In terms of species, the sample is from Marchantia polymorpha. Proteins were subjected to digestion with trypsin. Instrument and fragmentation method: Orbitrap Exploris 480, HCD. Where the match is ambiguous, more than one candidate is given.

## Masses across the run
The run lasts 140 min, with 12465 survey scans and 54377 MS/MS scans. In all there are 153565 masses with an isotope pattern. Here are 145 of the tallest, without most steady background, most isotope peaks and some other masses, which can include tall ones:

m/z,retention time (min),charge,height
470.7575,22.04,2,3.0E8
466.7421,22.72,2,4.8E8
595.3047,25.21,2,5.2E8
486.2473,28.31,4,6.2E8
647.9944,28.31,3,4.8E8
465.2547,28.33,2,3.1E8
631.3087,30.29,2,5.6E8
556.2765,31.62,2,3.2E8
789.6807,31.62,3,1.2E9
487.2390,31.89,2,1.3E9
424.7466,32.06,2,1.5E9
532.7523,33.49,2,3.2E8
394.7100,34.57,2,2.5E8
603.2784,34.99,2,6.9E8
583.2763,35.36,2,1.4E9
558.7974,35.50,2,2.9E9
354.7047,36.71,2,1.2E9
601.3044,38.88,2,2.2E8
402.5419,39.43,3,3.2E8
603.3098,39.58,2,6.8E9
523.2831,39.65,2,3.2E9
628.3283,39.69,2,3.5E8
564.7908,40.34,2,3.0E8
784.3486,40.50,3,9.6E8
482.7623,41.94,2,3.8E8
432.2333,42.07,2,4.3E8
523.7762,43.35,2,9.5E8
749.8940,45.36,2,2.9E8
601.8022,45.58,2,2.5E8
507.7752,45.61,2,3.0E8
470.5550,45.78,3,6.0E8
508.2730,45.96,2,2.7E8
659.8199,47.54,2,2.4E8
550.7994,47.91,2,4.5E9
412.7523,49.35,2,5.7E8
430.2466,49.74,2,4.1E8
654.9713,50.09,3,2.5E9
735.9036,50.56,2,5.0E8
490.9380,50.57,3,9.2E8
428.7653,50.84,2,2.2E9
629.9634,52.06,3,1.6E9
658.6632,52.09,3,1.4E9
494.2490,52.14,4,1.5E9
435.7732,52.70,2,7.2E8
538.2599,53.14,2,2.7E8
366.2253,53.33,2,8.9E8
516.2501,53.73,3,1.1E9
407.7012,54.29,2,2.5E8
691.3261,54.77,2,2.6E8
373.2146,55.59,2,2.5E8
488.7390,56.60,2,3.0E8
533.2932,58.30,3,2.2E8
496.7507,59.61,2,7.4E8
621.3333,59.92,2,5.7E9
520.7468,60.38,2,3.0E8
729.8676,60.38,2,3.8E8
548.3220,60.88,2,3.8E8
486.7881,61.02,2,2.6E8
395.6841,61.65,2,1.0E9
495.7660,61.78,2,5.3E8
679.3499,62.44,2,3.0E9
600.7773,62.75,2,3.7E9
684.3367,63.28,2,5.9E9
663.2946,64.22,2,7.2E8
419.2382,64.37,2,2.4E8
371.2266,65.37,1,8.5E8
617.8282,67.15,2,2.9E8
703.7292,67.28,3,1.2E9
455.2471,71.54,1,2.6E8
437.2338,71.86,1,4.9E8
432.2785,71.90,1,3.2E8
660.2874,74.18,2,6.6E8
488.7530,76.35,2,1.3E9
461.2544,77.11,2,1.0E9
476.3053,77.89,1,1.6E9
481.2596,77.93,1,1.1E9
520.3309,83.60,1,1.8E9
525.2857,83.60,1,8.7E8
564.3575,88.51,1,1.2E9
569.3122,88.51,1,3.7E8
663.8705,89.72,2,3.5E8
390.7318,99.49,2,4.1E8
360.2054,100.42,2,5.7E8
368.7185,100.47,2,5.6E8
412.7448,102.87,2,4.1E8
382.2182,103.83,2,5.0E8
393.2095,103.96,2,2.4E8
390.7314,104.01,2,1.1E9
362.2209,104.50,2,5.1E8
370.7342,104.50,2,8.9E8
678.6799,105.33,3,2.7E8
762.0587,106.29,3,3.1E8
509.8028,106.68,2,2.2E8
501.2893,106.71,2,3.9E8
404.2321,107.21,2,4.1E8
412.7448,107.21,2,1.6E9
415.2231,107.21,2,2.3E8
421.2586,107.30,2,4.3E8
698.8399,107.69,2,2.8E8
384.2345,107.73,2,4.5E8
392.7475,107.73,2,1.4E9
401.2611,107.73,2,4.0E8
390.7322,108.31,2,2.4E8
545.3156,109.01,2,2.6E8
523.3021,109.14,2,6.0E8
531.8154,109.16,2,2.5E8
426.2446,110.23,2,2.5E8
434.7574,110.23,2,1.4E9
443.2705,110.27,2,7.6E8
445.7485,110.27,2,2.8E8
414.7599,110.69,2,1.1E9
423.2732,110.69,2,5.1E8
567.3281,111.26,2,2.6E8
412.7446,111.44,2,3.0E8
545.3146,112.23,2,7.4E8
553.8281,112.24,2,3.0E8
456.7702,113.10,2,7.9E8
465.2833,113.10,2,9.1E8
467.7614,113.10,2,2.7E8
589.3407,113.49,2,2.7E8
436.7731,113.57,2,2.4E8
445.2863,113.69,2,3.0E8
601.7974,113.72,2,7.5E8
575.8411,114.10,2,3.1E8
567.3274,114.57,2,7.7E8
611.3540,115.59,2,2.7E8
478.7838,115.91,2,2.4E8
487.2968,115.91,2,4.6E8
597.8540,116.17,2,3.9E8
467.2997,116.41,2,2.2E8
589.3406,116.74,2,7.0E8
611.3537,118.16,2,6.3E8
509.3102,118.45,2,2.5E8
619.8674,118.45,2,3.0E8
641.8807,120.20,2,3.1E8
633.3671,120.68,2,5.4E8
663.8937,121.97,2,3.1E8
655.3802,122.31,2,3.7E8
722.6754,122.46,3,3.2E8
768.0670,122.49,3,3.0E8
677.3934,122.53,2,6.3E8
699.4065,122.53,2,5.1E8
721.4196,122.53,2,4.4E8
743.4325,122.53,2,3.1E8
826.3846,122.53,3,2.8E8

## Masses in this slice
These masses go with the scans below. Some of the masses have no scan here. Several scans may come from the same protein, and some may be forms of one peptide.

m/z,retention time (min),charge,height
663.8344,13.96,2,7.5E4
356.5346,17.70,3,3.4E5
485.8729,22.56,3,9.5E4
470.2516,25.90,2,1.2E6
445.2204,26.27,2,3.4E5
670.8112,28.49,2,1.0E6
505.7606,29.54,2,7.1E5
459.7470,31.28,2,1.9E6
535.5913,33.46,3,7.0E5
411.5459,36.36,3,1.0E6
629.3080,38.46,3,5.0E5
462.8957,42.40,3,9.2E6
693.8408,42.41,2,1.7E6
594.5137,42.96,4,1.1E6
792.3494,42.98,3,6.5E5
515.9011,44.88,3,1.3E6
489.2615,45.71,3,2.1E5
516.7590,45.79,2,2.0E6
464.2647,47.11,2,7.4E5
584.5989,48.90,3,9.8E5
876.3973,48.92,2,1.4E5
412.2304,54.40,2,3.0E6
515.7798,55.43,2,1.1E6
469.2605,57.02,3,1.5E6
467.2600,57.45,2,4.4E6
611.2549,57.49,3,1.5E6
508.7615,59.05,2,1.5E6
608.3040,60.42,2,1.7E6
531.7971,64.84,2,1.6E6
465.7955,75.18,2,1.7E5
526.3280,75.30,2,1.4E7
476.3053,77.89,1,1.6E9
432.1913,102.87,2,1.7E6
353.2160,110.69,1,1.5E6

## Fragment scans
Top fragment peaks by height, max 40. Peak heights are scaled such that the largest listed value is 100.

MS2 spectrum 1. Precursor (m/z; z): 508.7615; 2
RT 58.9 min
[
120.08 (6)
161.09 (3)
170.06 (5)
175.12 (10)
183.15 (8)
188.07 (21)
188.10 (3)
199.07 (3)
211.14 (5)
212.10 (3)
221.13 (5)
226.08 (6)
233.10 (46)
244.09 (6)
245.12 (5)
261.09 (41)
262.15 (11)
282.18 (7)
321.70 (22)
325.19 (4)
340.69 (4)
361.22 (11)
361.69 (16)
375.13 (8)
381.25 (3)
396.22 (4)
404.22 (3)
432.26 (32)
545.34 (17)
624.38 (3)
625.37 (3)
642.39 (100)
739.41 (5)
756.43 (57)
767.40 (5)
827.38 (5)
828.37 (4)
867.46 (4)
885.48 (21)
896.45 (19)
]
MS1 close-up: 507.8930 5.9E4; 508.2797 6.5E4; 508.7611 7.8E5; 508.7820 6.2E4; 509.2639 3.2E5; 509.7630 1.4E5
Plausible peptides:
1) MENPLAVSR (almost certain, 99%)
From: S-acyltransferase (AXG93_2139s1350, A0A176WMR1)
Labelled peaks: 175.12 = y1, 262.15 = y2, 361.22 = y3, 432.26 = y4, 545.34 = y5, 642.39 = y6, 321.70 = y6++, 756.43 = y7, 885.48 = y8, 261.09 = b2, 375.13 = b3, 245.12 = y2-NH3, 624.38 = y6-H2O, 625.37 = y6-NH3, 739.41 = y7-NH3, 867.46 = y8-H2O, 233.10 = a2, 183.15 = PL-CO internal, 211.14 = PL internal, 212.10 = NP internal, 226.08 = EN-H2O internal, 244.09 = EN internal, 282.18 = PLA internal, 325.19 = NPL internal, 381.25 = PLAV internal, 396.22 = NPLA internal

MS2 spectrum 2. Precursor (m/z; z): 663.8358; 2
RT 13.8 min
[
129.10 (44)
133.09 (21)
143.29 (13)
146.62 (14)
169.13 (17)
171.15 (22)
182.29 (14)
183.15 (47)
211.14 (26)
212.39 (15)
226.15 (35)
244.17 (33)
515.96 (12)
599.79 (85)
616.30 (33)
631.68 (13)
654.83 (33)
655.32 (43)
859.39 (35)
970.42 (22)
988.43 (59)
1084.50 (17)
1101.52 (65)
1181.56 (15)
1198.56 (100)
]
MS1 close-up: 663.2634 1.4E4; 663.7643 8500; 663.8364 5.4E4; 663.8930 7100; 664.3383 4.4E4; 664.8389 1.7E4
Plausible peptides:
1) KPIENEGGNSGPK (almost certain, 99%)
From: Era-type G domain-containing protein (AXG93_1040s1460, A0A176VGG6)
Labelled peaks: 244.17 = y2, 616.30 = y7, 859.39 = y9, 988.43 = y10, 1101.52 = y11, 1198.56 = y12, 599.79 = y12++, 226.15 = b2, 129.10 = y1-H2O, 970.42 = y10-H2O, 1084.50 = y11-NH3, 654.83 = prec-H2O++, 655.32 = prec-NH3++, 183.15 = PI-CO internal, 211.14 = PI internal

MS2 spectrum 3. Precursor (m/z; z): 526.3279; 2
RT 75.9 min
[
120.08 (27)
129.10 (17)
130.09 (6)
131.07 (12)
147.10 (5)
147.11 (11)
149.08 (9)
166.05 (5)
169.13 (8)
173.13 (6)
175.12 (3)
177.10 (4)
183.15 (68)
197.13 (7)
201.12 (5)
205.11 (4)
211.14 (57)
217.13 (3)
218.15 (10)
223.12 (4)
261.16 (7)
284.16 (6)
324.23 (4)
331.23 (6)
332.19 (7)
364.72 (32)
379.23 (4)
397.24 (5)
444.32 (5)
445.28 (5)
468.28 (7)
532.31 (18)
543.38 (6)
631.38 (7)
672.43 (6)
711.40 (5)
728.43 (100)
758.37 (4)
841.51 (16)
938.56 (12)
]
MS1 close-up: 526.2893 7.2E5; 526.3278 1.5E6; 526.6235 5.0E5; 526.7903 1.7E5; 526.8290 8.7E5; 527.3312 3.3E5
Plausible peptides:
1) IPLPVSLANK (almost certain, 99%)
From: Glutamine synthetase (Mp_1g24330, A0AAF6ATS9)
Labelled peaks: 147.11 = y1, 261.16 = y2, 332.19 = y3, 445.28 = y4, 532.31 = y5, 631.38 = y6, 728.43 = y7, 364.72 = y7++, 841.51 = y8, 938.56 = y9, 211.14 = b2, 324.23 = b3, 129.10 = y1-H2O, 130.09 = y1-NH3, 711.40 = y7-NH3, 183.15 = a2, 169.13 = PV-CO internal, 173.13 = SL-CO internal, 197.13 = PV internal, 201.12 = SL internal, 284.16 = PVS internal, 397.24 = LPVS internal, 468.28 = PVSLA internal
Probable second peptide in the scan: KKAEDEGFEVLIAK, charge 3, m/z 526.29; its peaks: 218.15 = y2, 331.23 = y3, 444.32 = y4, 543.38 = y5, 672.43 = y6, 758.37 = b7

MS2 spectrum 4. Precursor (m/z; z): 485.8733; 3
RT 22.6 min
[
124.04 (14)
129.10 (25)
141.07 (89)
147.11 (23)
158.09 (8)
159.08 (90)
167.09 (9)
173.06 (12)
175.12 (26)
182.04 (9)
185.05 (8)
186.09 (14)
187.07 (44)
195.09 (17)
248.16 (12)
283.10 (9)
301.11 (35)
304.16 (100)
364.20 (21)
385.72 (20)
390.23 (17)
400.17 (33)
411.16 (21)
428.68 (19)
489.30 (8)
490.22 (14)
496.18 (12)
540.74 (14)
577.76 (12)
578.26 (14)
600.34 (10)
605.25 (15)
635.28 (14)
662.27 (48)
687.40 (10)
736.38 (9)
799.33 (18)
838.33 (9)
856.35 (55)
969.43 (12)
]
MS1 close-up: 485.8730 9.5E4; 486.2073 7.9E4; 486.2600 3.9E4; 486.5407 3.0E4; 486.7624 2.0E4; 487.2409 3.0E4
Plausible peptides:
1) GEDGQLGHGDADER (almost certain, 99%)
From: RCC1-like domain-containing protein (AXG93_4080s1070, A0A176VV40)
Labelled peaks: 175.12 = y1, 304.16 = y2, 490.22 = y4, 605.25 = y5, 662.27 = y6, 799.33 = y7, 400.17 = y7++, 856.35 = y8, 428.68 = y8++, 969.43 = y9, 577.76 = y11++, 635.28 = y12++, 187.07 = b2, 158.09 = y1-NH3, 838.33 = y8-H2O, 540.74 = y10-NH3++, 159.08 = a2, 167.09 = GH-CO internal, 173.06 = DG internal, 186.09 = GQ internal, 195.09 = GH internal, 301.11 = DGQ internal, 578.26 = y11++ M+1

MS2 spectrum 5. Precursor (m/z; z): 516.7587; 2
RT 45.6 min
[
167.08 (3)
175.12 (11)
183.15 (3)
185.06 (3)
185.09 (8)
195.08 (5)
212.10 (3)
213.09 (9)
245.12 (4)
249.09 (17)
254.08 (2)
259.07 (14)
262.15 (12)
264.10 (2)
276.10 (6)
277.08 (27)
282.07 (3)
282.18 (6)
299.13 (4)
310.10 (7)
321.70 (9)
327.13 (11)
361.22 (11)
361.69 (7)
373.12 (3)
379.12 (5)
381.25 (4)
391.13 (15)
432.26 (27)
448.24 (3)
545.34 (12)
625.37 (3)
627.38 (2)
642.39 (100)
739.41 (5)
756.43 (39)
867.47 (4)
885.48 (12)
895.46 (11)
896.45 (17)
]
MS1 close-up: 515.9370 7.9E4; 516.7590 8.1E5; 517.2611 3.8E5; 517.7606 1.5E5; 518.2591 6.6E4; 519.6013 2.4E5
Against scan 1, the neutral mass is about 15.99 Da heavier. Recurring here: that scan's y2, y3, y4, y5, y6, y6++, y7 and y8. Shifted by that mass: scan 1's b2 to 277.08, b3 to 391.13.
Plausible peptides:
1) M(ox)ENPLAVSR (almost certain, 99%)
From: S-acyltransferase (AXG93_2139s1350, A0A176WMR1)
Labelled peaks: 175.12 = y1, 262.15 = y2, 361.22 = y3, 432.26 = y4, 545.34 = y5, 642.39 = y6, 321.70 = y6++, 756.43 = y7, 885.48 = y8, 277.08 = b2, 391.13 = b3, 245.12 = y2-NH3, 625.37 = y6-NH3, 739.41 = y7-NH3, 867.47 = y8-H2O, 213.09 = b2-CH4SO, 259.07 = b2-H2O, 327.13 = b3-CH4SO, 373.12 = b3-H2O, 249.09 = a2, 212.10 = NP internal, 282.18 = PLA internal, 381.25 = PLAV internal

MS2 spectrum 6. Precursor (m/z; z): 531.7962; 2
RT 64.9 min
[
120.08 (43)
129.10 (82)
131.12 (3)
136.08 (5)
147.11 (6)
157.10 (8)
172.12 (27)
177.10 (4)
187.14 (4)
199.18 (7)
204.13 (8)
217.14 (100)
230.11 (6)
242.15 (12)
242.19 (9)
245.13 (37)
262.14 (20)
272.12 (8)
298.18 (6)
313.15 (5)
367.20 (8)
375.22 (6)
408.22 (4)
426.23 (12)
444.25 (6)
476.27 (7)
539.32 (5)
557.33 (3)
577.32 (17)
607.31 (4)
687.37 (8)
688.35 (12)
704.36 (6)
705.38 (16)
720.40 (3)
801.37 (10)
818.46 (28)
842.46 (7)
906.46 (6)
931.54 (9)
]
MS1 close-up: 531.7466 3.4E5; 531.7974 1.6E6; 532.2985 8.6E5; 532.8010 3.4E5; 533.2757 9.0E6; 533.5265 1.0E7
Plausible peptides:
1) MLIQTTLKD (almost certain, 99%)
From: Glutamine synthetase (Mp_1g24330, A0AAF6ATS9)
Labelled peaks: 262.14 = y2, 375.22 = y3, 476.27 = y4, 577.32 = y5, 705.38 = y6, 818.46 = y7, 931.54 = y8, 245.13 = b2, 687.37 = y6-H2O, 688.35 = y6-NH3, 217.14 = a2, 230.11 = QT internal, 242.15 = IQ internal, 242.19 = LK internal, 444.25 = IQTT internal

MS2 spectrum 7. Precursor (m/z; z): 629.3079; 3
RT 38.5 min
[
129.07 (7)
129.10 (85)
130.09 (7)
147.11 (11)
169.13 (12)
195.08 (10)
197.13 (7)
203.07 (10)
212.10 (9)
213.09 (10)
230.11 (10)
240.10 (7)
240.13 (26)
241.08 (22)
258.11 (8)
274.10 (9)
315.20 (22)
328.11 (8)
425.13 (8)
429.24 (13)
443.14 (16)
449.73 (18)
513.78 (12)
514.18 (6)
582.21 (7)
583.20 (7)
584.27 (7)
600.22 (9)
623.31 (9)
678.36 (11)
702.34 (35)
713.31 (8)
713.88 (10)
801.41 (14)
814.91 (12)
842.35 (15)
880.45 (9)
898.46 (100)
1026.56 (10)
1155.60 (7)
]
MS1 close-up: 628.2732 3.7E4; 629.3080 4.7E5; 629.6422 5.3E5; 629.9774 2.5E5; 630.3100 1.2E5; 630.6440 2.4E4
Plausible peptides:
1) QESDASLEKPVGTDNPAK (almost certain, 99%)
From: non-specific serine/threonine protein kinase (Mp_3g04270, A0AAF6AXB7)
Labelled peaks: 147.11 = y1, 315.20 = y3, 429.24 = y4, 702.34 = y7, 801.41 = y8, 898.46 = y9, 449.73 = y9++, 1026.56 = y10, 513.78 = y10++, 1155.60 = y11, 678.36 = y13++, 713.88 = y14++, 814.91 = y16++, 258.11 = b2, 129.10 = y1-H2O, 130.09 = y1-NH3, 880.45 = y9-H2O, 240.10 = b2-H2O, 241.08 = b2-NH3, 328.11 = b3-NH3, 443.14 = b4-NH3, 514.18 = b5-NH3, 600.22 = b6-H2O, 713.31 = b7-H2O, 842.35 = b8-H2O, 230.11 = a2, 623.31 = prec-H2O+++, 169.13 = PV-CO internal, 197.13 = PV internal, 203.07 = SD internal, 212.10 = NP internal, 274.10 = SDA internal, 584.27 = PVGTDN internal

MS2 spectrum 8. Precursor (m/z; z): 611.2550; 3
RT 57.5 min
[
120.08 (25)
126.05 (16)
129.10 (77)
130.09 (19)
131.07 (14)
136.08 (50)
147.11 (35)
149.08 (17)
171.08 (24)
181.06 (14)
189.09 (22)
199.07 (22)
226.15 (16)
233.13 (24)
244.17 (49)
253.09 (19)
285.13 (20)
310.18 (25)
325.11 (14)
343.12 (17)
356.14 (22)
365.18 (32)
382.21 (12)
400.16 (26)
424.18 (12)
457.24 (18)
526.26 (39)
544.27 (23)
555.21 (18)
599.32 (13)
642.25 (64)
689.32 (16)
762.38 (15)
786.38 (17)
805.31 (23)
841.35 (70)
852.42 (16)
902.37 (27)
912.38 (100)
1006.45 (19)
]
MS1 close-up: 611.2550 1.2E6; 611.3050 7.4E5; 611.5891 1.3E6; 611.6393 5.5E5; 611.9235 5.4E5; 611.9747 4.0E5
Plausible peptides:
1) ESGSVFHDAPYSGSS(ph)PK (more likely than not, 65%)
2) ESGSVFHDAPYSGS(ph)SPK (less likely, 25%)
From: S-acyltransferase (AXG93_2139s1350, A0A176WMR1)
Labelled peaks, assuming the first: 147.11 = y1, 244.17 = y2, 642.25 = y6, 805.31 = y7, 902.37 = y8, 129.10 = y1-H2O, 130.09 = y1-NH3, 226.15 = y2-H2O, 457.24 = y5-H3PO4, 544.27 = y6-H3PO4, 199.07 = b2-H2O, 343.12 = b4-H2O, 841.35 = b8-H2O, 912.38 = b9-H2O, 189.09 = a2, 253.09 = HD internal, 285.13 = FH internal, 400.16 = FHD internal, 120.08 = Imm-F, 136.08 = Imm-Y

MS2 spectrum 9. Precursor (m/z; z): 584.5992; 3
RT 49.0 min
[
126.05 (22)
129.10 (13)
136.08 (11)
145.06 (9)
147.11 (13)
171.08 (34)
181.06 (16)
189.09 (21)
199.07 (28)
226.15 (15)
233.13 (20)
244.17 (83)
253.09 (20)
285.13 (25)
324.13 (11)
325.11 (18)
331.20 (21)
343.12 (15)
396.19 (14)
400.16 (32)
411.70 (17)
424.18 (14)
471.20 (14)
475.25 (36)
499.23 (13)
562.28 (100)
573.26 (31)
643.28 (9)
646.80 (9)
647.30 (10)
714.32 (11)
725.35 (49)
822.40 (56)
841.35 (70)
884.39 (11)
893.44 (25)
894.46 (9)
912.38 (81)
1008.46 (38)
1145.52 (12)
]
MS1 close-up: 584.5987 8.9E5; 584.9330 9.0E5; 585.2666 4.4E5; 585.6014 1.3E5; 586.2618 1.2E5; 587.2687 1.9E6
Plausible peptides:
1) ESGSVFHDAPYSGSSPK (almost certain, 99%)
From: S-acyltransferase (AXG93_2139s1350, A0A176WMR1)
Labelled peaks: 147.11 = y1, 244.17 = y2, 331.20 = y3, 475.25 = y5, 562.28 = y6, 725.35 = y7, 822.40 = y8, 411.70 = y8++, 893.44 = y9, 1008.46 = y10, 1145.52 = y11, 573.26 = y11++, 646.80 = y12++, 129.10 = y1-H2O, 226.15 = y2-H2O, 199.07 = b2-H2O, 343.12 = b4-H2O, 841.35 = b8-H2O, 912.38 = b9-H2O, 189.09 = a2, 145.06 = SG internal, 253.09 = HD internal, 285.13 = FH internal, 324.13 = HDA internal, 400.16 = FHD internal, 471.20 = FHDA internal, 499.23 = VFHD internal, 136.08 = Imm-Y, 647.30 = y12++ M+1

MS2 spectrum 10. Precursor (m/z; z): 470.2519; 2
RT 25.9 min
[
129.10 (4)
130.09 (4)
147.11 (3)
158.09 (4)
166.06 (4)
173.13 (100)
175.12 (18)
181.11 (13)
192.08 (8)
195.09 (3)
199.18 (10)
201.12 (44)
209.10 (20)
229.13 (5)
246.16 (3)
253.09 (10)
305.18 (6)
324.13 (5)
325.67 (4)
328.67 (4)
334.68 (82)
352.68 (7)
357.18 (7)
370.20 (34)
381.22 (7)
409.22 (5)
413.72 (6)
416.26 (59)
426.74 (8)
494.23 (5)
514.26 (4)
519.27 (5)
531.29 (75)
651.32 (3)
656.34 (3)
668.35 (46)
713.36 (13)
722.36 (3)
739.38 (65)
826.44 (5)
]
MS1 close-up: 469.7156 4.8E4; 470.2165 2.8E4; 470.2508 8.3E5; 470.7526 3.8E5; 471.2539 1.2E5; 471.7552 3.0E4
Plausible peptides:
1) SLAHDGLAR (almost certain, 99%)
From: 40S ribosomal protein S12 (AXG93_1713s1080, A0A176VQY8)
Labelled peaks: 175.12 = y1, 246.16 = y2, 416.26 = y4, 531.29 = y5, 668.35 = y6, 334.68 = y6++, 739.38 = y7, 370.20 = y7++, 426.74 = y8++, 201.12 = b2, 409.22 = b4, 158.09 = y1-NH3, 229.13 = y2-NH3, 514.26 = y5-NH3, 651.32 = y6-NH3, 325.67 = y6-H2O++, 722.36 = y7-NH3, 173.13 = a2, 381.22 = a4, 181.11 = AH-CO internal, 209.10 = AH internal, 253.09 = HD internal, 324.13 = AHD internal

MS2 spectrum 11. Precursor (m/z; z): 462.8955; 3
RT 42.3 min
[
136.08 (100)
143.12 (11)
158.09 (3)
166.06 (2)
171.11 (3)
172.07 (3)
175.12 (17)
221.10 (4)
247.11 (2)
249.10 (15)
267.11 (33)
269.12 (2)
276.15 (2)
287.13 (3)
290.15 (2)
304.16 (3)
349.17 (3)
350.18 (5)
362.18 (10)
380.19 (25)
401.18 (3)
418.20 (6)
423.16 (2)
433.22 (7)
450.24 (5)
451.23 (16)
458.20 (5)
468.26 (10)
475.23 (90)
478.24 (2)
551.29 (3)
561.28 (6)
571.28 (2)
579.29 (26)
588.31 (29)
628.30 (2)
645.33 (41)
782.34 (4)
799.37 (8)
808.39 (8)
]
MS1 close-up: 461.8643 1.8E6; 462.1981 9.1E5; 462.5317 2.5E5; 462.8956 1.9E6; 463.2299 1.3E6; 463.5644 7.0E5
Plausible peptides:
1) EHIAQYGLGNER (almost certain, 99%)
From: Glutamine synthetase (Mp_1g24330, A0AAF6ATS9)
Labelled peaks: 175.12 = y1, 304.16 = y2, 418.20 = y3, 475.23 = y4, 588.31 = y5, 645.33 = y6, 808.39 = y7, 267.11 = b2, 380.19 = b3, 451.23 = b4, 579.29 = b5, 290.15 = b5++, 799.37 = b7, 158.09 = y1-NH3, 287.13 = y2-NH3, 401.18 = y3-NH3, 458.20 = y4-NH3, 571.28 = y5-NH3, 628.30 = y6-NH3, 249.10 = b2-H2O, 362.18 = b3-H2O, 433.22 = b4-H2O, 561.28 = b5-H2O, 782.34 = b7-NH3, 551.29 = a5, 143.12 = GL-CO internal, 171.11 = GL internal, 172.07 = GN internal, 450.24 = HIAQ internal, 136.08 = Imm-Y

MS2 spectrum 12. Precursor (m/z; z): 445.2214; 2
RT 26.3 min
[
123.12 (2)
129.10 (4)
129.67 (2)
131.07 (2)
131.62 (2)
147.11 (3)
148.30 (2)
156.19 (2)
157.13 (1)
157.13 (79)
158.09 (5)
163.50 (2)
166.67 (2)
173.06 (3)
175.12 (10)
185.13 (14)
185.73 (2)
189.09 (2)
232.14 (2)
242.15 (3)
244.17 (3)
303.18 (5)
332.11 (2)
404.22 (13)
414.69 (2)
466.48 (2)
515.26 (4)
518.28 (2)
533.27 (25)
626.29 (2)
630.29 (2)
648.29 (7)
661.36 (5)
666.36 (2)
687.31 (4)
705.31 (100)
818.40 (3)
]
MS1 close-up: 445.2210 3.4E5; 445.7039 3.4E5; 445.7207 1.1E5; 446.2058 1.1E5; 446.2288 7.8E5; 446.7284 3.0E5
Plausible peptides:
1) ALGDETAGR (almost certain, 99%)
From: MalT-like TPR region domain-containing protein (AXG93_3102s1360, A0A176W8H1)
Labelled peaks: 175.12 = y1, 232.14 = y2, 303.18 = y3, 404.22 = y4, 533.27 = y5, 648.29 = y6, 705.31 = y7, 818.40 = y8, 185.13 = b2, 242.15 = b3, 158.09 = y1-NH3, 515.26 = y5-H2O, 630.29 = y6-H2O, 687.31 = y7-H2O, 157.13 = a2, 173.06 = GD internal

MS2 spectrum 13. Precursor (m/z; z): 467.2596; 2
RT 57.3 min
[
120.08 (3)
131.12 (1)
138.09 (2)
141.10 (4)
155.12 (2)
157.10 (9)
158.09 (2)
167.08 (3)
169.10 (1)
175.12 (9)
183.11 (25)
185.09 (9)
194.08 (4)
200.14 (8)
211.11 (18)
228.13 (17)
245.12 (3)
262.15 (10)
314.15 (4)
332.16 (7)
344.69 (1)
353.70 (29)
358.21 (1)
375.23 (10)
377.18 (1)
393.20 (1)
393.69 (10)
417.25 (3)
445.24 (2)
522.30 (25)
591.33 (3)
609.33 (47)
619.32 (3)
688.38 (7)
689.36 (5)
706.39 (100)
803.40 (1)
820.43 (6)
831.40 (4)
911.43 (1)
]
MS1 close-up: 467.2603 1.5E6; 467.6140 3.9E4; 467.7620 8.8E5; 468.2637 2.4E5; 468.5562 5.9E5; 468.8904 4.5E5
Plausible peptides:
1) LNPSFISR (almost certain, 99%)
From: S-acyltransferase (AXG93_2139s1350, A0A176WMR1)
Labelled peaks: 175.12 = y1, 262.15 = y2, 375.23 = y3, 522.30 = y4, 609.33 = y5, 706.39 = y6, 353.70 = y6++, 820.43 = y7, 228.13 = b2, 158.09 = y1-NH3, 245.12 = y2-NH3, 358.21 = y3-NH3, 591.33 = y5-H2O, 688.38 = y6-H2O, 689.36 = y6-NH3, 344.69 = y6-H2O++, 803.40 = y7-NH3, 211.11 = b2-NH3, 200.14 = a2, 157.10 = PS-CO internal, 167.08 = PS-H2O internal, 185.09 = PS internal, 314.15 = PSF-H2O internal, 332.16 = PSF internal, 445.24 = PSFI internal, 120.08 = Imm-F

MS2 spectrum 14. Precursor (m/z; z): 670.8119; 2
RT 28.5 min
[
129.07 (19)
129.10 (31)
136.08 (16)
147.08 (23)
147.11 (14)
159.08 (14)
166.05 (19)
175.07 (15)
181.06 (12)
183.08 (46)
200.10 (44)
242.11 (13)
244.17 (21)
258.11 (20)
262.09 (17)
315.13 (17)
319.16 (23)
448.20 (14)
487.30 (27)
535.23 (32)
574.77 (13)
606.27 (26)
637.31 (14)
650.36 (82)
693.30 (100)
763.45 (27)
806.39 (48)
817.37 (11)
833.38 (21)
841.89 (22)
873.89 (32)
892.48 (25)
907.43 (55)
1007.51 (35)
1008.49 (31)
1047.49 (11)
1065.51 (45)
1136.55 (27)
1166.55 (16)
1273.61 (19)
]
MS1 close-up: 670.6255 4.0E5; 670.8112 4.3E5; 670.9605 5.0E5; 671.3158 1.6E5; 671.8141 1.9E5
Plausible peptides:
1) SSTGTTLSASEGDK (almost certain, 99%)
From: CASP-like protein 1U1 (P0DH83)
Labelled peaks: 147.11 = y1, 319.16 = y3, 448.20 = y4, 606.27 = y6, 693.30 = y7, 907.43 = y9, 1065.51 = y11, 1166.55 = y12, 175.07 = b2, 535.23 = b6, 806.39 = b9, 129.10 = y1-H2O, 1047.49 = y11-H2O, 574.77 = y12-H2O++, 258.11 = b3-H2O, 315.13 = b4-H2O, 147.08 = a2, 159.08 = TG internal
Probable second peptide in the scan: AQNM(ox)M(ox)EHEDEIYSRPK, charge 3, m/z 670.63; its peaks: 200.10 = b2, 244.17 = y2, 487.30 = y4, 650.36 = y5, 763.45 = y6, 892.48 = y7, 1007.51 = y8, 1136.55 = y9, 1273.61 = y10

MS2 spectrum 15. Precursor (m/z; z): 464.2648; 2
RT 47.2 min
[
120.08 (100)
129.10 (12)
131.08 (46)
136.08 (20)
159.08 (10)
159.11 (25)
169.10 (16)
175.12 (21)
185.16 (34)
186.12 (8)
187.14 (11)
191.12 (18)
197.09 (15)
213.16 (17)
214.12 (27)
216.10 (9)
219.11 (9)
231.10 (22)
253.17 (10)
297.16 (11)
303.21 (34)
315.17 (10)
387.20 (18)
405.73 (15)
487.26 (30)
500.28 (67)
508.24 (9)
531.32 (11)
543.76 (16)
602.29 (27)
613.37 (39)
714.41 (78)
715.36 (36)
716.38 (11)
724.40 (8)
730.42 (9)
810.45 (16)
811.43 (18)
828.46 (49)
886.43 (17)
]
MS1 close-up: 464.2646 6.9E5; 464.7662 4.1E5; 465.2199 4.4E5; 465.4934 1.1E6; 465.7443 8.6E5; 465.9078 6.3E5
Plausible peptides:
1) VLLDGGPTR (almost certain, 99%)
From: MHD1 domain-containing protein (AXG93_3415s1050, A0A176WGW9)
Labelled peaks: 175.12 = y1, 487.26 = y5, 602.29 = y6, 828.46 = y8, 213.16 = b2, 810.45 = y8-H2O, 811.43 = y8-NH3, 405.73 = y8-H2O++, 185.16 = a2

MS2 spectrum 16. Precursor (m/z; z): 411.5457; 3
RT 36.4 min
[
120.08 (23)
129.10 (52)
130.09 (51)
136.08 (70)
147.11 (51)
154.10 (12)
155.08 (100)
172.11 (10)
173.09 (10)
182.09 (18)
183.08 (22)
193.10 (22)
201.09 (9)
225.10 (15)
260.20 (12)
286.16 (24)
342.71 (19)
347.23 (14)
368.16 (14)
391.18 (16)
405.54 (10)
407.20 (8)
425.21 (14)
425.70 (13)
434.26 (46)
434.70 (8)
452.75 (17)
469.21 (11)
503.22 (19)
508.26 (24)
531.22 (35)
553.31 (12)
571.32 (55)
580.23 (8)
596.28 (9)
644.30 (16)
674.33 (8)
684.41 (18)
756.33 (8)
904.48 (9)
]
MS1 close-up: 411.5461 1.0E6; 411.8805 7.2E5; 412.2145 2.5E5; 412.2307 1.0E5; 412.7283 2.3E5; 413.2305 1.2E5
Plausible peptides:
1) QAEGYIHSSLK (almost certain, 99%)
From: MHD1 domain-containing protein (AXG93_3415s1050, A0A176WGW9)
Labelled peaks: 147.11 = y1, 260.20 = y2, 347.23 = y3, 434.26 = y4, 571.32 = y5, 286.16 = y5++, 684.41 = y6, 342.71 = y6++, 904.48 = y8, 452.75 = y8++, 129.10 = y1-H2O, 130.09 = y1-NH3, 553.31 = y5-H2O, 508.26 = y9-H2O++, 182.09 = b2-H2O, 183.08 = b2-NH3, 368.16 = b4-H2O, 531.22 = b5-H2O, 644.30 = b6-H2O, 391.18 = b7-H2O++, 434.70 = b8-H2O++, 172.11 = a2, 405.54 = prec-H2O+++, 173.09 = AE-CO internal, 201.09 = AE internal, 225.10 = HS internal, 425.21 = IHSS internal, 136.08 = Imm-Y

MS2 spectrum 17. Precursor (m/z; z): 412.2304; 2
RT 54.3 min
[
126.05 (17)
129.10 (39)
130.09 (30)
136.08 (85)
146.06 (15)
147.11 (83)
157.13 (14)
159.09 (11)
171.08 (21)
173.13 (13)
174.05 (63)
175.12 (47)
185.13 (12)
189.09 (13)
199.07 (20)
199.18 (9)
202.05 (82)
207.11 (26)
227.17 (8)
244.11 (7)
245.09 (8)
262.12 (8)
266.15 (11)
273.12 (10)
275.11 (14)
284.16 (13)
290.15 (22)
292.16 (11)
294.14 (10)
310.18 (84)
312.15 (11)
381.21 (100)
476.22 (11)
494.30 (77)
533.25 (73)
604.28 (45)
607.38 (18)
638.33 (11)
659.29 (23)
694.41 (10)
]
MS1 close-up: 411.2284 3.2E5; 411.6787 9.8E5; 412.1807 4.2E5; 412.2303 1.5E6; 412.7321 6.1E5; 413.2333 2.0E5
Plausible peptides:
1) ESILAYK (almost certain, 99%)
From: S-acyltransferase (AXG93_2139s1350, A0A176WMR1)
Labelled peaks: 147.11 = y1, 310.18 = y2, 381.21 = y3, 494.30 = y4, 607.38 = y5, 694.41 = y6, 129.10 = y1-H2O, 130.09 = y1-NH3, 292.16 = y2-H2O, 199.07 = b2-H2O, 312.15 = b3-H2O, 189.09 = a2, 157.13 = LA-CO internal, 185.13 = LA internal, 199.18 = IL-CO internal, 227.17 = IL internal, 136.08 = Imm-Y

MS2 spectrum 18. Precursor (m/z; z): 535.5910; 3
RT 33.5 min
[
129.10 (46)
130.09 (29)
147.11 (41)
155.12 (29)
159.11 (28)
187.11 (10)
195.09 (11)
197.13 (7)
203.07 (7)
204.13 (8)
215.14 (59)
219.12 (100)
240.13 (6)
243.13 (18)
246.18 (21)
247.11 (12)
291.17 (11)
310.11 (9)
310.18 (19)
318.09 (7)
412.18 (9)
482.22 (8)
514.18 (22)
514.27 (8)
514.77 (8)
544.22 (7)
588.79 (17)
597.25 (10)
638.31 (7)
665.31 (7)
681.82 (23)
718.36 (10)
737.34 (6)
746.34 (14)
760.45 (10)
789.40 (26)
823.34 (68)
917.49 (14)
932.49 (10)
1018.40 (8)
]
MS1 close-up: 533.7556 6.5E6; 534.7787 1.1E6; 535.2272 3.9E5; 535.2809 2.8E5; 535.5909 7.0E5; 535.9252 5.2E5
Plausible peptides:
1) LESDDQKADEEVVK (almost certain, 99%)
From: non-specific serine/threonine protein kinase (Mp_3g04270, A0AAF6AXB7)
Labelled peaks: 147.11 = y1, 246.18 = y2, 718.36 = y6, 789.40 = y7, 917.49 = y8, 638.31 = y11++, 681.82 = y12++, 746.34 = y13++, 243.13 = b2, 129.10 = y1-H2O, 130.09 = y1-NH3, 514.27 = y9-H2O++, 514.77 = y9-NH3++, 737.34 = y13-H2O++, 215.14 = a2, 318.09 = SDD internal

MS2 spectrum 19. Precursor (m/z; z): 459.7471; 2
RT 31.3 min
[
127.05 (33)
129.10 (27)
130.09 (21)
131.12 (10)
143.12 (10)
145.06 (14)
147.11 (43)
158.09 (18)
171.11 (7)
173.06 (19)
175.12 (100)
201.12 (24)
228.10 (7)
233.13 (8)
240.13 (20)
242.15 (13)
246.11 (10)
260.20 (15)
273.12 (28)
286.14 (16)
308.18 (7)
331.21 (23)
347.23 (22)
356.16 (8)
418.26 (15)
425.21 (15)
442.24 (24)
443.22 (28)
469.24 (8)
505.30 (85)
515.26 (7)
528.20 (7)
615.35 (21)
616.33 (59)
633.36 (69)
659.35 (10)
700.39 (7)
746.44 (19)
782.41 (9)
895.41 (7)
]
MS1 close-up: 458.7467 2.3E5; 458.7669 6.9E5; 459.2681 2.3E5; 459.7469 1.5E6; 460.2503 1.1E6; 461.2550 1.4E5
Plausible peptides:
1) GDIQSASIK (almost certain, 99%)
From: S-acyltransferase (AXG93_2139s1350, A0A176WMR1)
Labelled peaks: 147.11 = y1, 260.20 = y2, 347.23 = y3, 418.26 = y4, 505.30 = y5, 633.36 = y6, 746.44 = y7, 173.06 = b2, 286.14 = b3, 129.10 = y1-H2O, 130.09 = y1-NH3, 201.12 = y4-NH3++, 615.35 = y6-H2O, 616.33 = y6-NH3, 308.18 = y6-H2O++, 145.06 = a2, 228.10 = SAS-H2O internal, 242.15 = IQ internal, 246.11 = SAS internal

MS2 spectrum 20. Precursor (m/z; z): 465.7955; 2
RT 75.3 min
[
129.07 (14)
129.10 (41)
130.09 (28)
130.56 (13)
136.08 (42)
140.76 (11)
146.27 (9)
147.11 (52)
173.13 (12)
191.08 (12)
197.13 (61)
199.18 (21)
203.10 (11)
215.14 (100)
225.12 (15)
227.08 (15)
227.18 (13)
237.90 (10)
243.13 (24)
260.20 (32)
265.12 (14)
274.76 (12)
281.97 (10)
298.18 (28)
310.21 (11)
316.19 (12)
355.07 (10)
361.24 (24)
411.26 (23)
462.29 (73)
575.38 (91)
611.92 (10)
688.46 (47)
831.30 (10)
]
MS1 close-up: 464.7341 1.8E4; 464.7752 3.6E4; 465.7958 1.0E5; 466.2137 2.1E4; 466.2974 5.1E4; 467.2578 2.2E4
Plausible peptides:
1) ELILTTLK (almost certain, 99%)
From: Cation-transporting ATPase (AXG93_1200s1680, A0A176WM28)
Labelled peaks: 147.11 = y1, 260.20 = y2, 361.24 = y3, 462.29 = y4, 575.38 = y5, 688.46 = y6, 243.13 = b2, 129.10 = y1-H2O, 130.09 = y1-NH3, 225.12 = b2-H2O, 215.14 = a2, 199.18 = LI-CO internal, 203.10 = TT internal, 227.18 = LI internal, 298.18 = LTT-H2O internal, 316.19 = LTT internal

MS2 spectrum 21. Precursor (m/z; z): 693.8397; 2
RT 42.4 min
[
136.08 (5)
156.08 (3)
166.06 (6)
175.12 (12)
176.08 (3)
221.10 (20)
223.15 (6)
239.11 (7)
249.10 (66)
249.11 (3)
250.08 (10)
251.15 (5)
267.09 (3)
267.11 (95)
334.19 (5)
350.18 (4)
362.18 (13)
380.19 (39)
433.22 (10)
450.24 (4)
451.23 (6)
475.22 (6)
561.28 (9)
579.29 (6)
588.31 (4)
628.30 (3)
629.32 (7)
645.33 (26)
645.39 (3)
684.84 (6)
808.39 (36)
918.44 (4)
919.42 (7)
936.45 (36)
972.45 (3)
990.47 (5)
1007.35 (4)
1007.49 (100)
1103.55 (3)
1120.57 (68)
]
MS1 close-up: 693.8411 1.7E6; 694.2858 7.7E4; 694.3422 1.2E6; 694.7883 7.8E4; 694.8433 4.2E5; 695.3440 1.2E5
The same neutral mass as scan 11, in a different charge state and at about the same time. Recurring here: that scan's b3, b4, b5, y1, y4, y5, y6 and y7.
Plausible peptides:
1) EHIAQYGLGNER (almost certain, 99%)
From: Glutamine synthetase (Mp_1g24330, A0AAF6ATS9)
Labelled peaks: 175.12 = y1, 475.22 = y4, 588.31 = y5, 645.33 = y6, 808.39 = y7, 936.45 = y8, 1007.49 = y9, 1120.57 = y10, 629.32 = y11++, 267.11 = b2, 380.19 = b3, 451.23 = b4, 579.29 = b5, 628.30 = y6-NH3, 918.44 = y8-H2O, 919.42 = y8-NH3, 990.47 = y9-NH3, 1103.55 = y10-NH3, 249.10 = b2-H2O, 362.18 = b3-H2O, 433.22 = b4-H2O, 561.28 = b5-H2O, 239.11 = a2, 684.84 = prec-H2O++, 223.15 = HI-CO internal, 251.15 = HI internal, 450.24 = HIAQ internal, 136.08 = Imm-Y

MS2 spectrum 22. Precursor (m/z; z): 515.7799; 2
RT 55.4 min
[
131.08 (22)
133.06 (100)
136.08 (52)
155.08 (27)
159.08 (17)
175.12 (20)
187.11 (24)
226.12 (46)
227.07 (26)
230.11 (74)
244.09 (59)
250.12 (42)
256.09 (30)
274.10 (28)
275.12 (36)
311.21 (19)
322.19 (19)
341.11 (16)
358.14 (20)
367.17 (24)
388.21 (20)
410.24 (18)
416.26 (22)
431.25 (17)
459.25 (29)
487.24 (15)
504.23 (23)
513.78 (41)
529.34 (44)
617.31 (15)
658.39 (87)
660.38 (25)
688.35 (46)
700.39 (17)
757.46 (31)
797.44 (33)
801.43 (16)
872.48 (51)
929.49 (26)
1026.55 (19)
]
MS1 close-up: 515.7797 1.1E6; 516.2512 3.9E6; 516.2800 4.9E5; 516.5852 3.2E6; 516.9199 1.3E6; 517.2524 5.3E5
Plausible peptides:
1) ASDVELLQR (almost certain, 99%)
From: MHD1 domain-containing protein (AXG93_3415s1050, A0A176WGW9)
Labelled peaks: 175.12 = y1, 416.26 = y3, 529.34 = y4, 658.39 = y5, 757.46 = y6, 872.48 = y7, 159.08 = b2, 274.10 = b3, 256.09 = b3-H2O, 131.08 = a2

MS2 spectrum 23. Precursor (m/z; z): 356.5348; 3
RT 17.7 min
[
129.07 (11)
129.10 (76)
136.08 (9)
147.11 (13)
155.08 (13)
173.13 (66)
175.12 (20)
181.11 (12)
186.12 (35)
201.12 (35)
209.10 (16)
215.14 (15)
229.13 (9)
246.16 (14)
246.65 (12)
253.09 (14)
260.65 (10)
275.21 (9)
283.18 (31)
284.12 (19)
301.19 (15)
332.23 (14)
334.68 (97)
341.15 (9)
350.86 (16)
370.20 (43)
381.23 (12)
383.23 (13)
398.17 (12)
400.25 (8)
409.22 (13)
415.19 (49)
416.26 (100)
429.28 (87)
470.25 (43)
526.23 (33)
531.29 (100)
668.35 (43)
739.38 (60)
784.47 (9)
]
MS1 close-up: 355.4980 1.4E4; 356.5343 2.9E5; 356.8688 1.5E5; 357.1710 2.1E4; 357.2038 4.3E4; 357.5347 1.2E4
Relative to scan 10, this peptide measures about 128.09 Da heavier. Shared peaks include scan 10's y1, y2, y4, y5, y6, y6++, y7 and y7++.
Plausible peptides:
1) KSLAHDGLAR (almost certain, 99%)
From: 40S ribosomal protein S12 (AXG93_1713s1080, A0A176VQY8)
Labelled peaks: 175.12 = y1, 246.16 = y2, 416.26 = y4, 531.29 = y5, 668.35 = y6, 334.68 = y6++, 739.38 = y7, 370.20 = y7++, 470.25 = y9++, 400.25 = b4, 229.13 = y2-NH3, 383.23 = b4-NH3, 260.65 = b5-NH3++, 350.86 = prec-NH3+++, 173.13 = SL-CO internal, 181.11 = AH-CO internal, 201.12 = SL internal, 209.10 = AH internal, 253.09 = HD internal, 409.22 = SLAH internal

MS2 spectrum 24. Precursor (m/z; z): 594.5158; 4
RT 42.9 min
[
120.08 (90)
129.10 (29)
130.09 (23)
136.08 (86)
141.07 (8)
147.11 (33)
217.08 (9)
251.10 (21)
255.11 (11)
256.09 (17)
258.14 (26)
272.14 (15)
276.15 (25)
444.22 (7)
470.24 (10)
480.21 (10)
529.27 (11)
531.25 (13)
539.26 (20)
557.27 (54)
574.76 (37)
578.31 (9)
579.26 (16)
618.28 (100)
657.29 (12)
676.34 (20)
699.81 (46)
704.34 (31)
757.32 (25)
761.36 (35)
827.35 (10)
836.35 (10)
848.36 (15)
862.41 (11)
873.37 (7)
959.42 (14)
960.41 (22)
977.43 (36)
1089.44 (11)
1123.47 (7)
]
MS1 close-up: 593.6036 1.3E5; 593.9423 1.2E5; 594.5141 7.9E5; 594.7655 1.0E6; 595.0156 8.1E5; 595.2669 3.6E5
Plausible peptides:
1) DRPTSFGTDYSSGRPGDSSEEK (almost certain, 99%)
From: S-acyltransferase (AXG93_2139s1350, A0A176WMR1)
Labelled peaks: 147.11 = y1, 276.15 = y2, 579.26 = y5, 848.36 = y8, 531.25 = y10++, 574.76 = y11++, 618.28 = y12++, 699.81 = y13++, 757.32 = y14++, 836.35 = y16++, 272.14 = b2, 470.24 = b4, 557.27 = b5, 704.34 = b6, 761.36 = b7, 862.41 = b8, 977.43 = b9, 129.10 = y1-H2O, 130.09 = y1-NH3, 258.14 = y2-H2O, 827.35 = y16-H2O++, 255.11 = b2-NH3, 539.26 = b5-H2O, 959.42 = b9-H2O, 960.41 = b9-NH3, 480.21 = b9-H2O++, 1123.47 = b10-NH3, 529.27 = a5, 676.34 = a6, 217.08 = TD internal, 251.10 = YS internal, 120.08 = Imm-F, 136.08 = Imm-Y

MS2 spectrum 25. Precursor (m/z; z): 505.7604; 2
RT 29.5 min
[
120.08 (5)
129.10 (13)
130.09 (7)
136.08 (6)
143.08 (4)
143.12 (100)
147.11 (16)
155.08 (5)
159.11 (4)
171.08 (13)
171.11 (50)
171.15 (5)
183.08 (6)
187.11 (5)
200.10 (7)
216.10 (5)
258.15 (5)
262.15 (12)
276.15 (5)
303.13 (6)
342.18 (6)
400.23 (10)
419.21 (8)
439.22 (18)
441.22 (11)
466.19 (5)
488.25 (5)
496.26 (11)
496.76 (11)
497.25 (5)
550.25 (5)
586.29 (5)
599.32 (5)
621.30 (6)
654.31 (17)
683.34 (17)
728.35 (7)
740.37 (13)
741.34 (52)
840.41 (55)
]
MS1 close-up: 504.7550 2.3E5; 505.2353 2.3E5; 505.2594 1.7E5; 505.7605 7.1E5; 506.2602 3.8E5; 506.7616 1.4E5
Plausible peptides:
1) AVVSSQYEK (almost certain, 99%)
From: non-specific serine/threonine protein kinase (Mp_3g04270, A0AAF6AXB7)
Labelled peaks: 147.11 = y1, 276.15 = y2, 439.22 = y3, 654.31 = y5, 741.34 = y6, 840.41 = y7, 171.11 = b2, 129.10 = y1-H2O, 130.09 = y1-NH3, 258.15 = y2-H2O, 550.25 = y4-NH3, 143.12 = a2, 496.76 = prec-H2O++, 159.11 = VS-CO internal, 187.11 = VS internal, 216.10 = SQ internal, 303.13 = SSQ internal, 466.19 = SSQY internal, 136.08 = Imm-Y

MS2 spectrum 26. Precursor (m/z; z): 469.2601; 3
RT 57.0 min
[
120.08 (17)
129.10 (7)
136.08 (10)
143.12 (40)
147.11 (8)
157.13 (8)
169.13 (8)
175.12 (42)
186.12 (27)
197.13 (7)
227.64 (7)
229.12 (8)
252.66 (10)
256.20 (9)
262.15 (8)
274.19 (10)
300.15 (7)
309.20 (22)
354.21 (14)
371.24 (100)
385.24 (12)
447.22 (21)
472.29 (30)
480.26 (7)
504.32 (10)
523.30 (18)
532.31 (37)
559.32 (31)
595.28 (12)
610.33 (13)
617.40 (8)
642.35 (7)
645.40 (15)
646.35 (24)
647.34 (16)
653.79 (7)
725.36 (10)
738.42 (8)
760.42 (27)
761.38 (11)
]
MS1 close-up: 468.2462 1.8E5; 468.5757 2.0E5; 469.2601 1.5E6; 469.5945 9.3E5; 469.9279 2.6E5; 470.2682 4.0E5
Plausible peptides: not identified

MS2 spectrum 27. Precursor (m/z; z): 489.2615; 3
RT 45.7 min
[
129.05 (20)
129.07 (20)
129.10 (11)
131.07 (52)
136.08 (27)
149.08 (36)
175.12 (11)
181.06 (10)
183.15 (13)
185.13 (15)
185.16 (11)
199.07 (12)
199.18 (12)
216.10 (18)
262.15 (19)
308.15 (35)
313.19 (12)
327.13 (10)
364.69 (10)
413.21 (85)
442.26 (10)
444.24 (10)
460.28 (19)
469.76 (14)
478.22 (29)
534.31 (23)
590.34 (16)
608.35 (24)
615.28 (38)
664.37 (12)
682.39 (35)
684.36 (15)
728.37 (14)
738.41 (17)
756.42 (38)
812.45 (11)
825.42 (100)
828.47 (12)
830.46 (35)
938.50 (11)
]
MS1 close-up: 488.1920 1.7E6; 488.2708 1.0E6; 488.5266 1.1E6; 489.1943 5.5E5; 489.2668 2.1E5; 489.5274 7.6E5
Plausible peptides:
1) TNQAIIPLHSESR (almost certain, 99%)
From: S-acyltransferase (AXG93_2139s1350, A0A176WMR1)
Labelled peaks: 175.12 = y1, 262.15 = y2, 478.22 = y4, 615.28 = y5, 308.15 = y5++, 728.37 = y6, 364.69 = y6++, 825.42 = y7, 413.21 = y7++, 938.50 = y8, 469.76 = y8++, 216.10 = b2, 738.41 = b7, 199.07 = b2-NH3, 327.13 = b3-NH3, 185.13 = AI internal, 313.19 = QAI internal

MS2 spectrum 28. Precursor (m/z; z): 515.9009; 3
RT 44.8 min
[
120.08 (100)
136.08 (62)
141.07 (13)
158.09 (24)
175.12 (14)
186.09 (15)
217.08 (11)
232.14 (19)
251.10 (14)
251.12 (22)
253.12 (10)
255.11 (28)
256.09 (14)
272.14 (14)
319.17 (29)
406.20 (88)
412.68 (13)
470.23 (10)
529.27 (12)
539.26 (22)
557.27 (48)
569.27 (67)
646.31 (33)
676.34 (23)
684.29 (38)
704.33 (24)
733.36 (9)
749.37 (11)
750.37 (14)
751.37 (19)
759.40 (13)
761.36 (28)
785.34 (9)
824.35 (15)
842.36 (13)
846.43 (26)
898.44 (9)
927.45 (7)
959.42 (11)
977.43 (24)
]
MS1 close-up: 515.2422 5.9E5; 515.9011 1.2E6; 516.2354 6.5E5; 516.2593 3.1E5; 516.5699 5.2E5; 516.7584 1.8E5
Against scan 24, this peptide measures about 829.35 Da lighter. The peaks in common include that scan's b2, b4, b5, b6, b7 and b9.
Plausible peptides:
1) DRPTSFGTDYSSGR (almost certain, 99%)
From: S-acyltransferase (AXG93_2139s1350, A0A176WMR1)
Labelled peaks: 175.12 = y1, 232.14 = y2, 319.17 = y3, 406.20 = y4, 569.27 = y5, 684.29 = y6, 785.34 = y7, 842.36 = y8, 272.14 = b2, 470.23 = b4, 557.27 = b5, 704.33 = b6, 761.36 = b7, 977.43 = b9, 158.09 = y1-NH3, 824.35 = y8-H2O, 412.68 = y8-H2O++, 255.11 = b2-NH3, 539.26 = b5-H2O, 959.42 = b9-H2O, 529.27 = a5, 676.34 = a6, 733.36 = a7, 217.08 = TD internal, 251.10 = YS internal, 120.08 = Imm-F, 136.08 = Imm-Y

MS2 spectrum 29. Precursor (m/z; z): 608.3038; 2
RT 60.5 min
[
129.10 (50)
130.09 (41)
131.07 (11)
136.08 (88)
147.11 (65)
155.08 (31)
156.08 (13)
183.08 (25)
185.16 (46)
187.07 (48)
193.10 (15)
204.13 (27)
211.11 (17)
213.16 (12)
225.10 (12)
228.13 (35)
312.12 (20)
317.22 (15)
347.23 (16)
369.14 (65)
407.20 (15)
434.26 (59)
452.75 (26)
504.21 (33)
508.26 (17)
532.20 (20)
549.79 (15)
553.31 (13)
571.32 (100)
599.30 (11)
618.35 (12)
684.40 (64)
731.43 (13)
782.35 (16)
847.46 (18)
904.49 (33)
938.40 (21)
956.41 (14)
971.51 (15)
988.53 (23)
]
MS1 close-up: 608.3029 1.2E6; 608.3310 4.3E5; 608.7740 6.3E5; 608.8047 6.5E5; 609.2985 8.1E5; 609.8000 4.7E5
Compared with scan 16, the neutral mass is about 17.02 Da lighter. Recurring here: scan 16's y1, y3, y4, y5, y6, y8 and y8++.
Plausible peptides:
1) (pyro)-QAEGYIHSSLK (almost certain, 99%)
From: MHD1 domain-containing protein (AXG93_3415s1050, A0A176WGW9)
Labelled peaks: 147.11 = y1, 347.23 = y3, 434.26 = y4, 571.32 = y5, 684.40 = y6, 847.46 = y7, 904.49 = y8, 452.75 = y8++, 183.08 = b2, 312.12 = b3, 369.14 = b4, 532.20 = b5, 782.35 = b7, 956.41 = b9, 129.10 = y1-H2O, 130.09 = y1-NH3, 553.31 = y5-H2O, 508.26 = y9-H2O++, 938.40 = b9-H2O, 155.08 = a2, 504.21 = a5, 599.30 = prec-H2O++, 187.07 = EG internal, 225.10 = HS internal, 136.08 = Imm-Y

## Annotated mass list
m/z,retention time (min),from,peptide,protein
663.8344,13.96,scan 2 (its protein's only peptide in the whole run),KPIENEGGNSGPK,Era-type G domain-containing protein (A0A176VGG6) (rests on one peptide)
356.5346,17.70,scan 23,KSLAHDGLAR,40S ribosomal protein S12 (A0A176VQY8)
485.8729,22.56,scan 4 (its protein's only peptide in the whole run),GEDGQLGHGDADER,RCC1-like domain-containing protein (A0A176VV40) (rests on one peptide)
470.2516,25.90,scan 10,SLAHDGLAR,40S ribosomal protein S12 (A0A176VQY8)
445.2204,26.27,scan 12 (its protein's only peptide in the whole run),ALGDETAGR,MalT-like TPR region domain-containing protein (A0A176W8H1) (rests on one peptide)
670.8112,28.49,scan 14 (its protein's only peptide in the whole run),SSTGTTLSASEGDK,CASP-like protein 1U1 (P0DH83) (rests on one peptide)
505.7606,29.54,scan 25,AVVSSQYEK,non-specific serine/threonine protein kinase (A0AAF6AXB7)
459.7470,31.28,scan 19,GDIQSASIK,S-acyltransferase (A0A176WMR1)
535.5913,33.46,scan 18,LESDDQKADEEVVK,non-specific serine/threonine protein kinase (A0AAF6AXB7)
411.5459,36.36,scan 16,QAEGYIHSSLK,MHD1 domain-containing protein (A0A176WGW9)
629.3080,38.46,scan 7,QESDASLEKPVGTDNPAK,non-specific serine/threonine protein kinase (A0AAF6AXB7)
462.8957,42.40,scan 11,EHIAQYGLGNER,Glutamine synthetase (A0AAF6ATS9)
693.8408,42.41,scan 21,EHIAQYGLGNER,Glutamine synthetase (A0AAF6ATS9)
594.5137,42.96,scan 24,DRPTSFGTDYSSGRPGDSSEEK,S-acyltransferase (A0A176WMR1)
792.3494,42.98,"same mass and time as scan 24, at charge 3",DRPTSFGTDYSSGRPGDSSEEK,S-acyltransferase (A0A176WMR1)
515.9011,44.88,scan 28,DRPTSFGTDYSSGR,S-acyltransferase (A0A176WMR1)
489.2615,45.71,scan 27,TNQAIIPLHSESR,S-acyltransferase (A0A176WMR1)
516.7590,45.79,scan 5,M(ox)ENPLAVSR,S-acyltransferase (A0A176WMR1)
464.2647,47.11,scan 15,VLLDGGPTR,MHD1 domain-containing protein (A0A176WGW9)
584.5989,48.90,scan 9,ESGSVFHDAPYSGSSPK,S-acyltransferase (A0A176WMR1)
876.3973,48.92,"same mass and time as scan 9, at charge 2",ESGSVFHDAPYSGSSPK,S-acyltransferase (A0A176WMR1)
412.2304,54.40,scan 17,ESILAYK,S-acyltransferase (A0A176WMR1)
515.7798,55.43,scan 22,ASDVELLQR,MHD1 domain-containing protein (A0A176WGW9)
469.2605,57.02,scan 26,unknown,-
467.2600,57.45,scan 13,LNPSFISR,S-acyltransferase (A0A176WMR1)
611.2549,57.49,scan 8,ESGSVFHDAPYSGSS(ph)PK (site uncertain),S-acyltransferase (A0A176WMR1)
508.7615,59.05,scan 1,MENPLAVSR,S-acyltransferase (A0A176WMR1)
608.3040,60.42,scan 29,(pyro)-QAEGYIHSSLK,MHD1 domain-containing protein (A0A176WGW9)
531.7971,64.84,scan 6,MLIQTTLKD,Glutamine synthetase (A0AAF6ATS9)
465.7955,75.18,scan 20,ELILTTLK,Cation-transporting ATPase (A0A176WM28)
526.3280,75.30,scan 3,IPLPVSLANK,Glutamine synthetase (A0AAF6ATS9)
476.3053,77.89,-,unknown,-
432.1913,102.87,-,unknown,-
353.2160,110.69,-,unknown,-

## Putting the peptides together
- Scans 1, 5, 8, 9, 13, 17, 19, 24, 27 and 28: 8 peptides of S-acyltransferase (AXG93_2139s1350, A0A176WMR1). These scans cover residues 576-584, 594-628, 713-729, 825-841 and 857-863 of its 882 residues.
- Scans 3, 6, 11 and 21: 3 peptides of Glutamine synthetase (Mp_1g24330, A0AAF6ATS9). These scans cover residues 355-366, 393-402 and 422-430 of its 430 residues.
- Scans 7, 18 and 25: 3 peptides of non-specific serine/threonine protein kinase (Mp_3g04270, A0AAF6AXB7). These scans cover residues 377-394, 458-471 and 579-587 of its 785 residues.
- Scans 10 and 23: 2 peptides of 40S ribosomal protein S12 (AXG93_1713s1080, A0A176VQY8). These scans cover residues 39-48 of its 146 residues.
- Scans 15, 16, 22 and 29: 3 peptides of MHD1 domain-containing protein (AXG93_3415s1050, A0A176WGW9). These scans cover residues 111-119, 669-679 and 1135-1143 of its 1253 residues.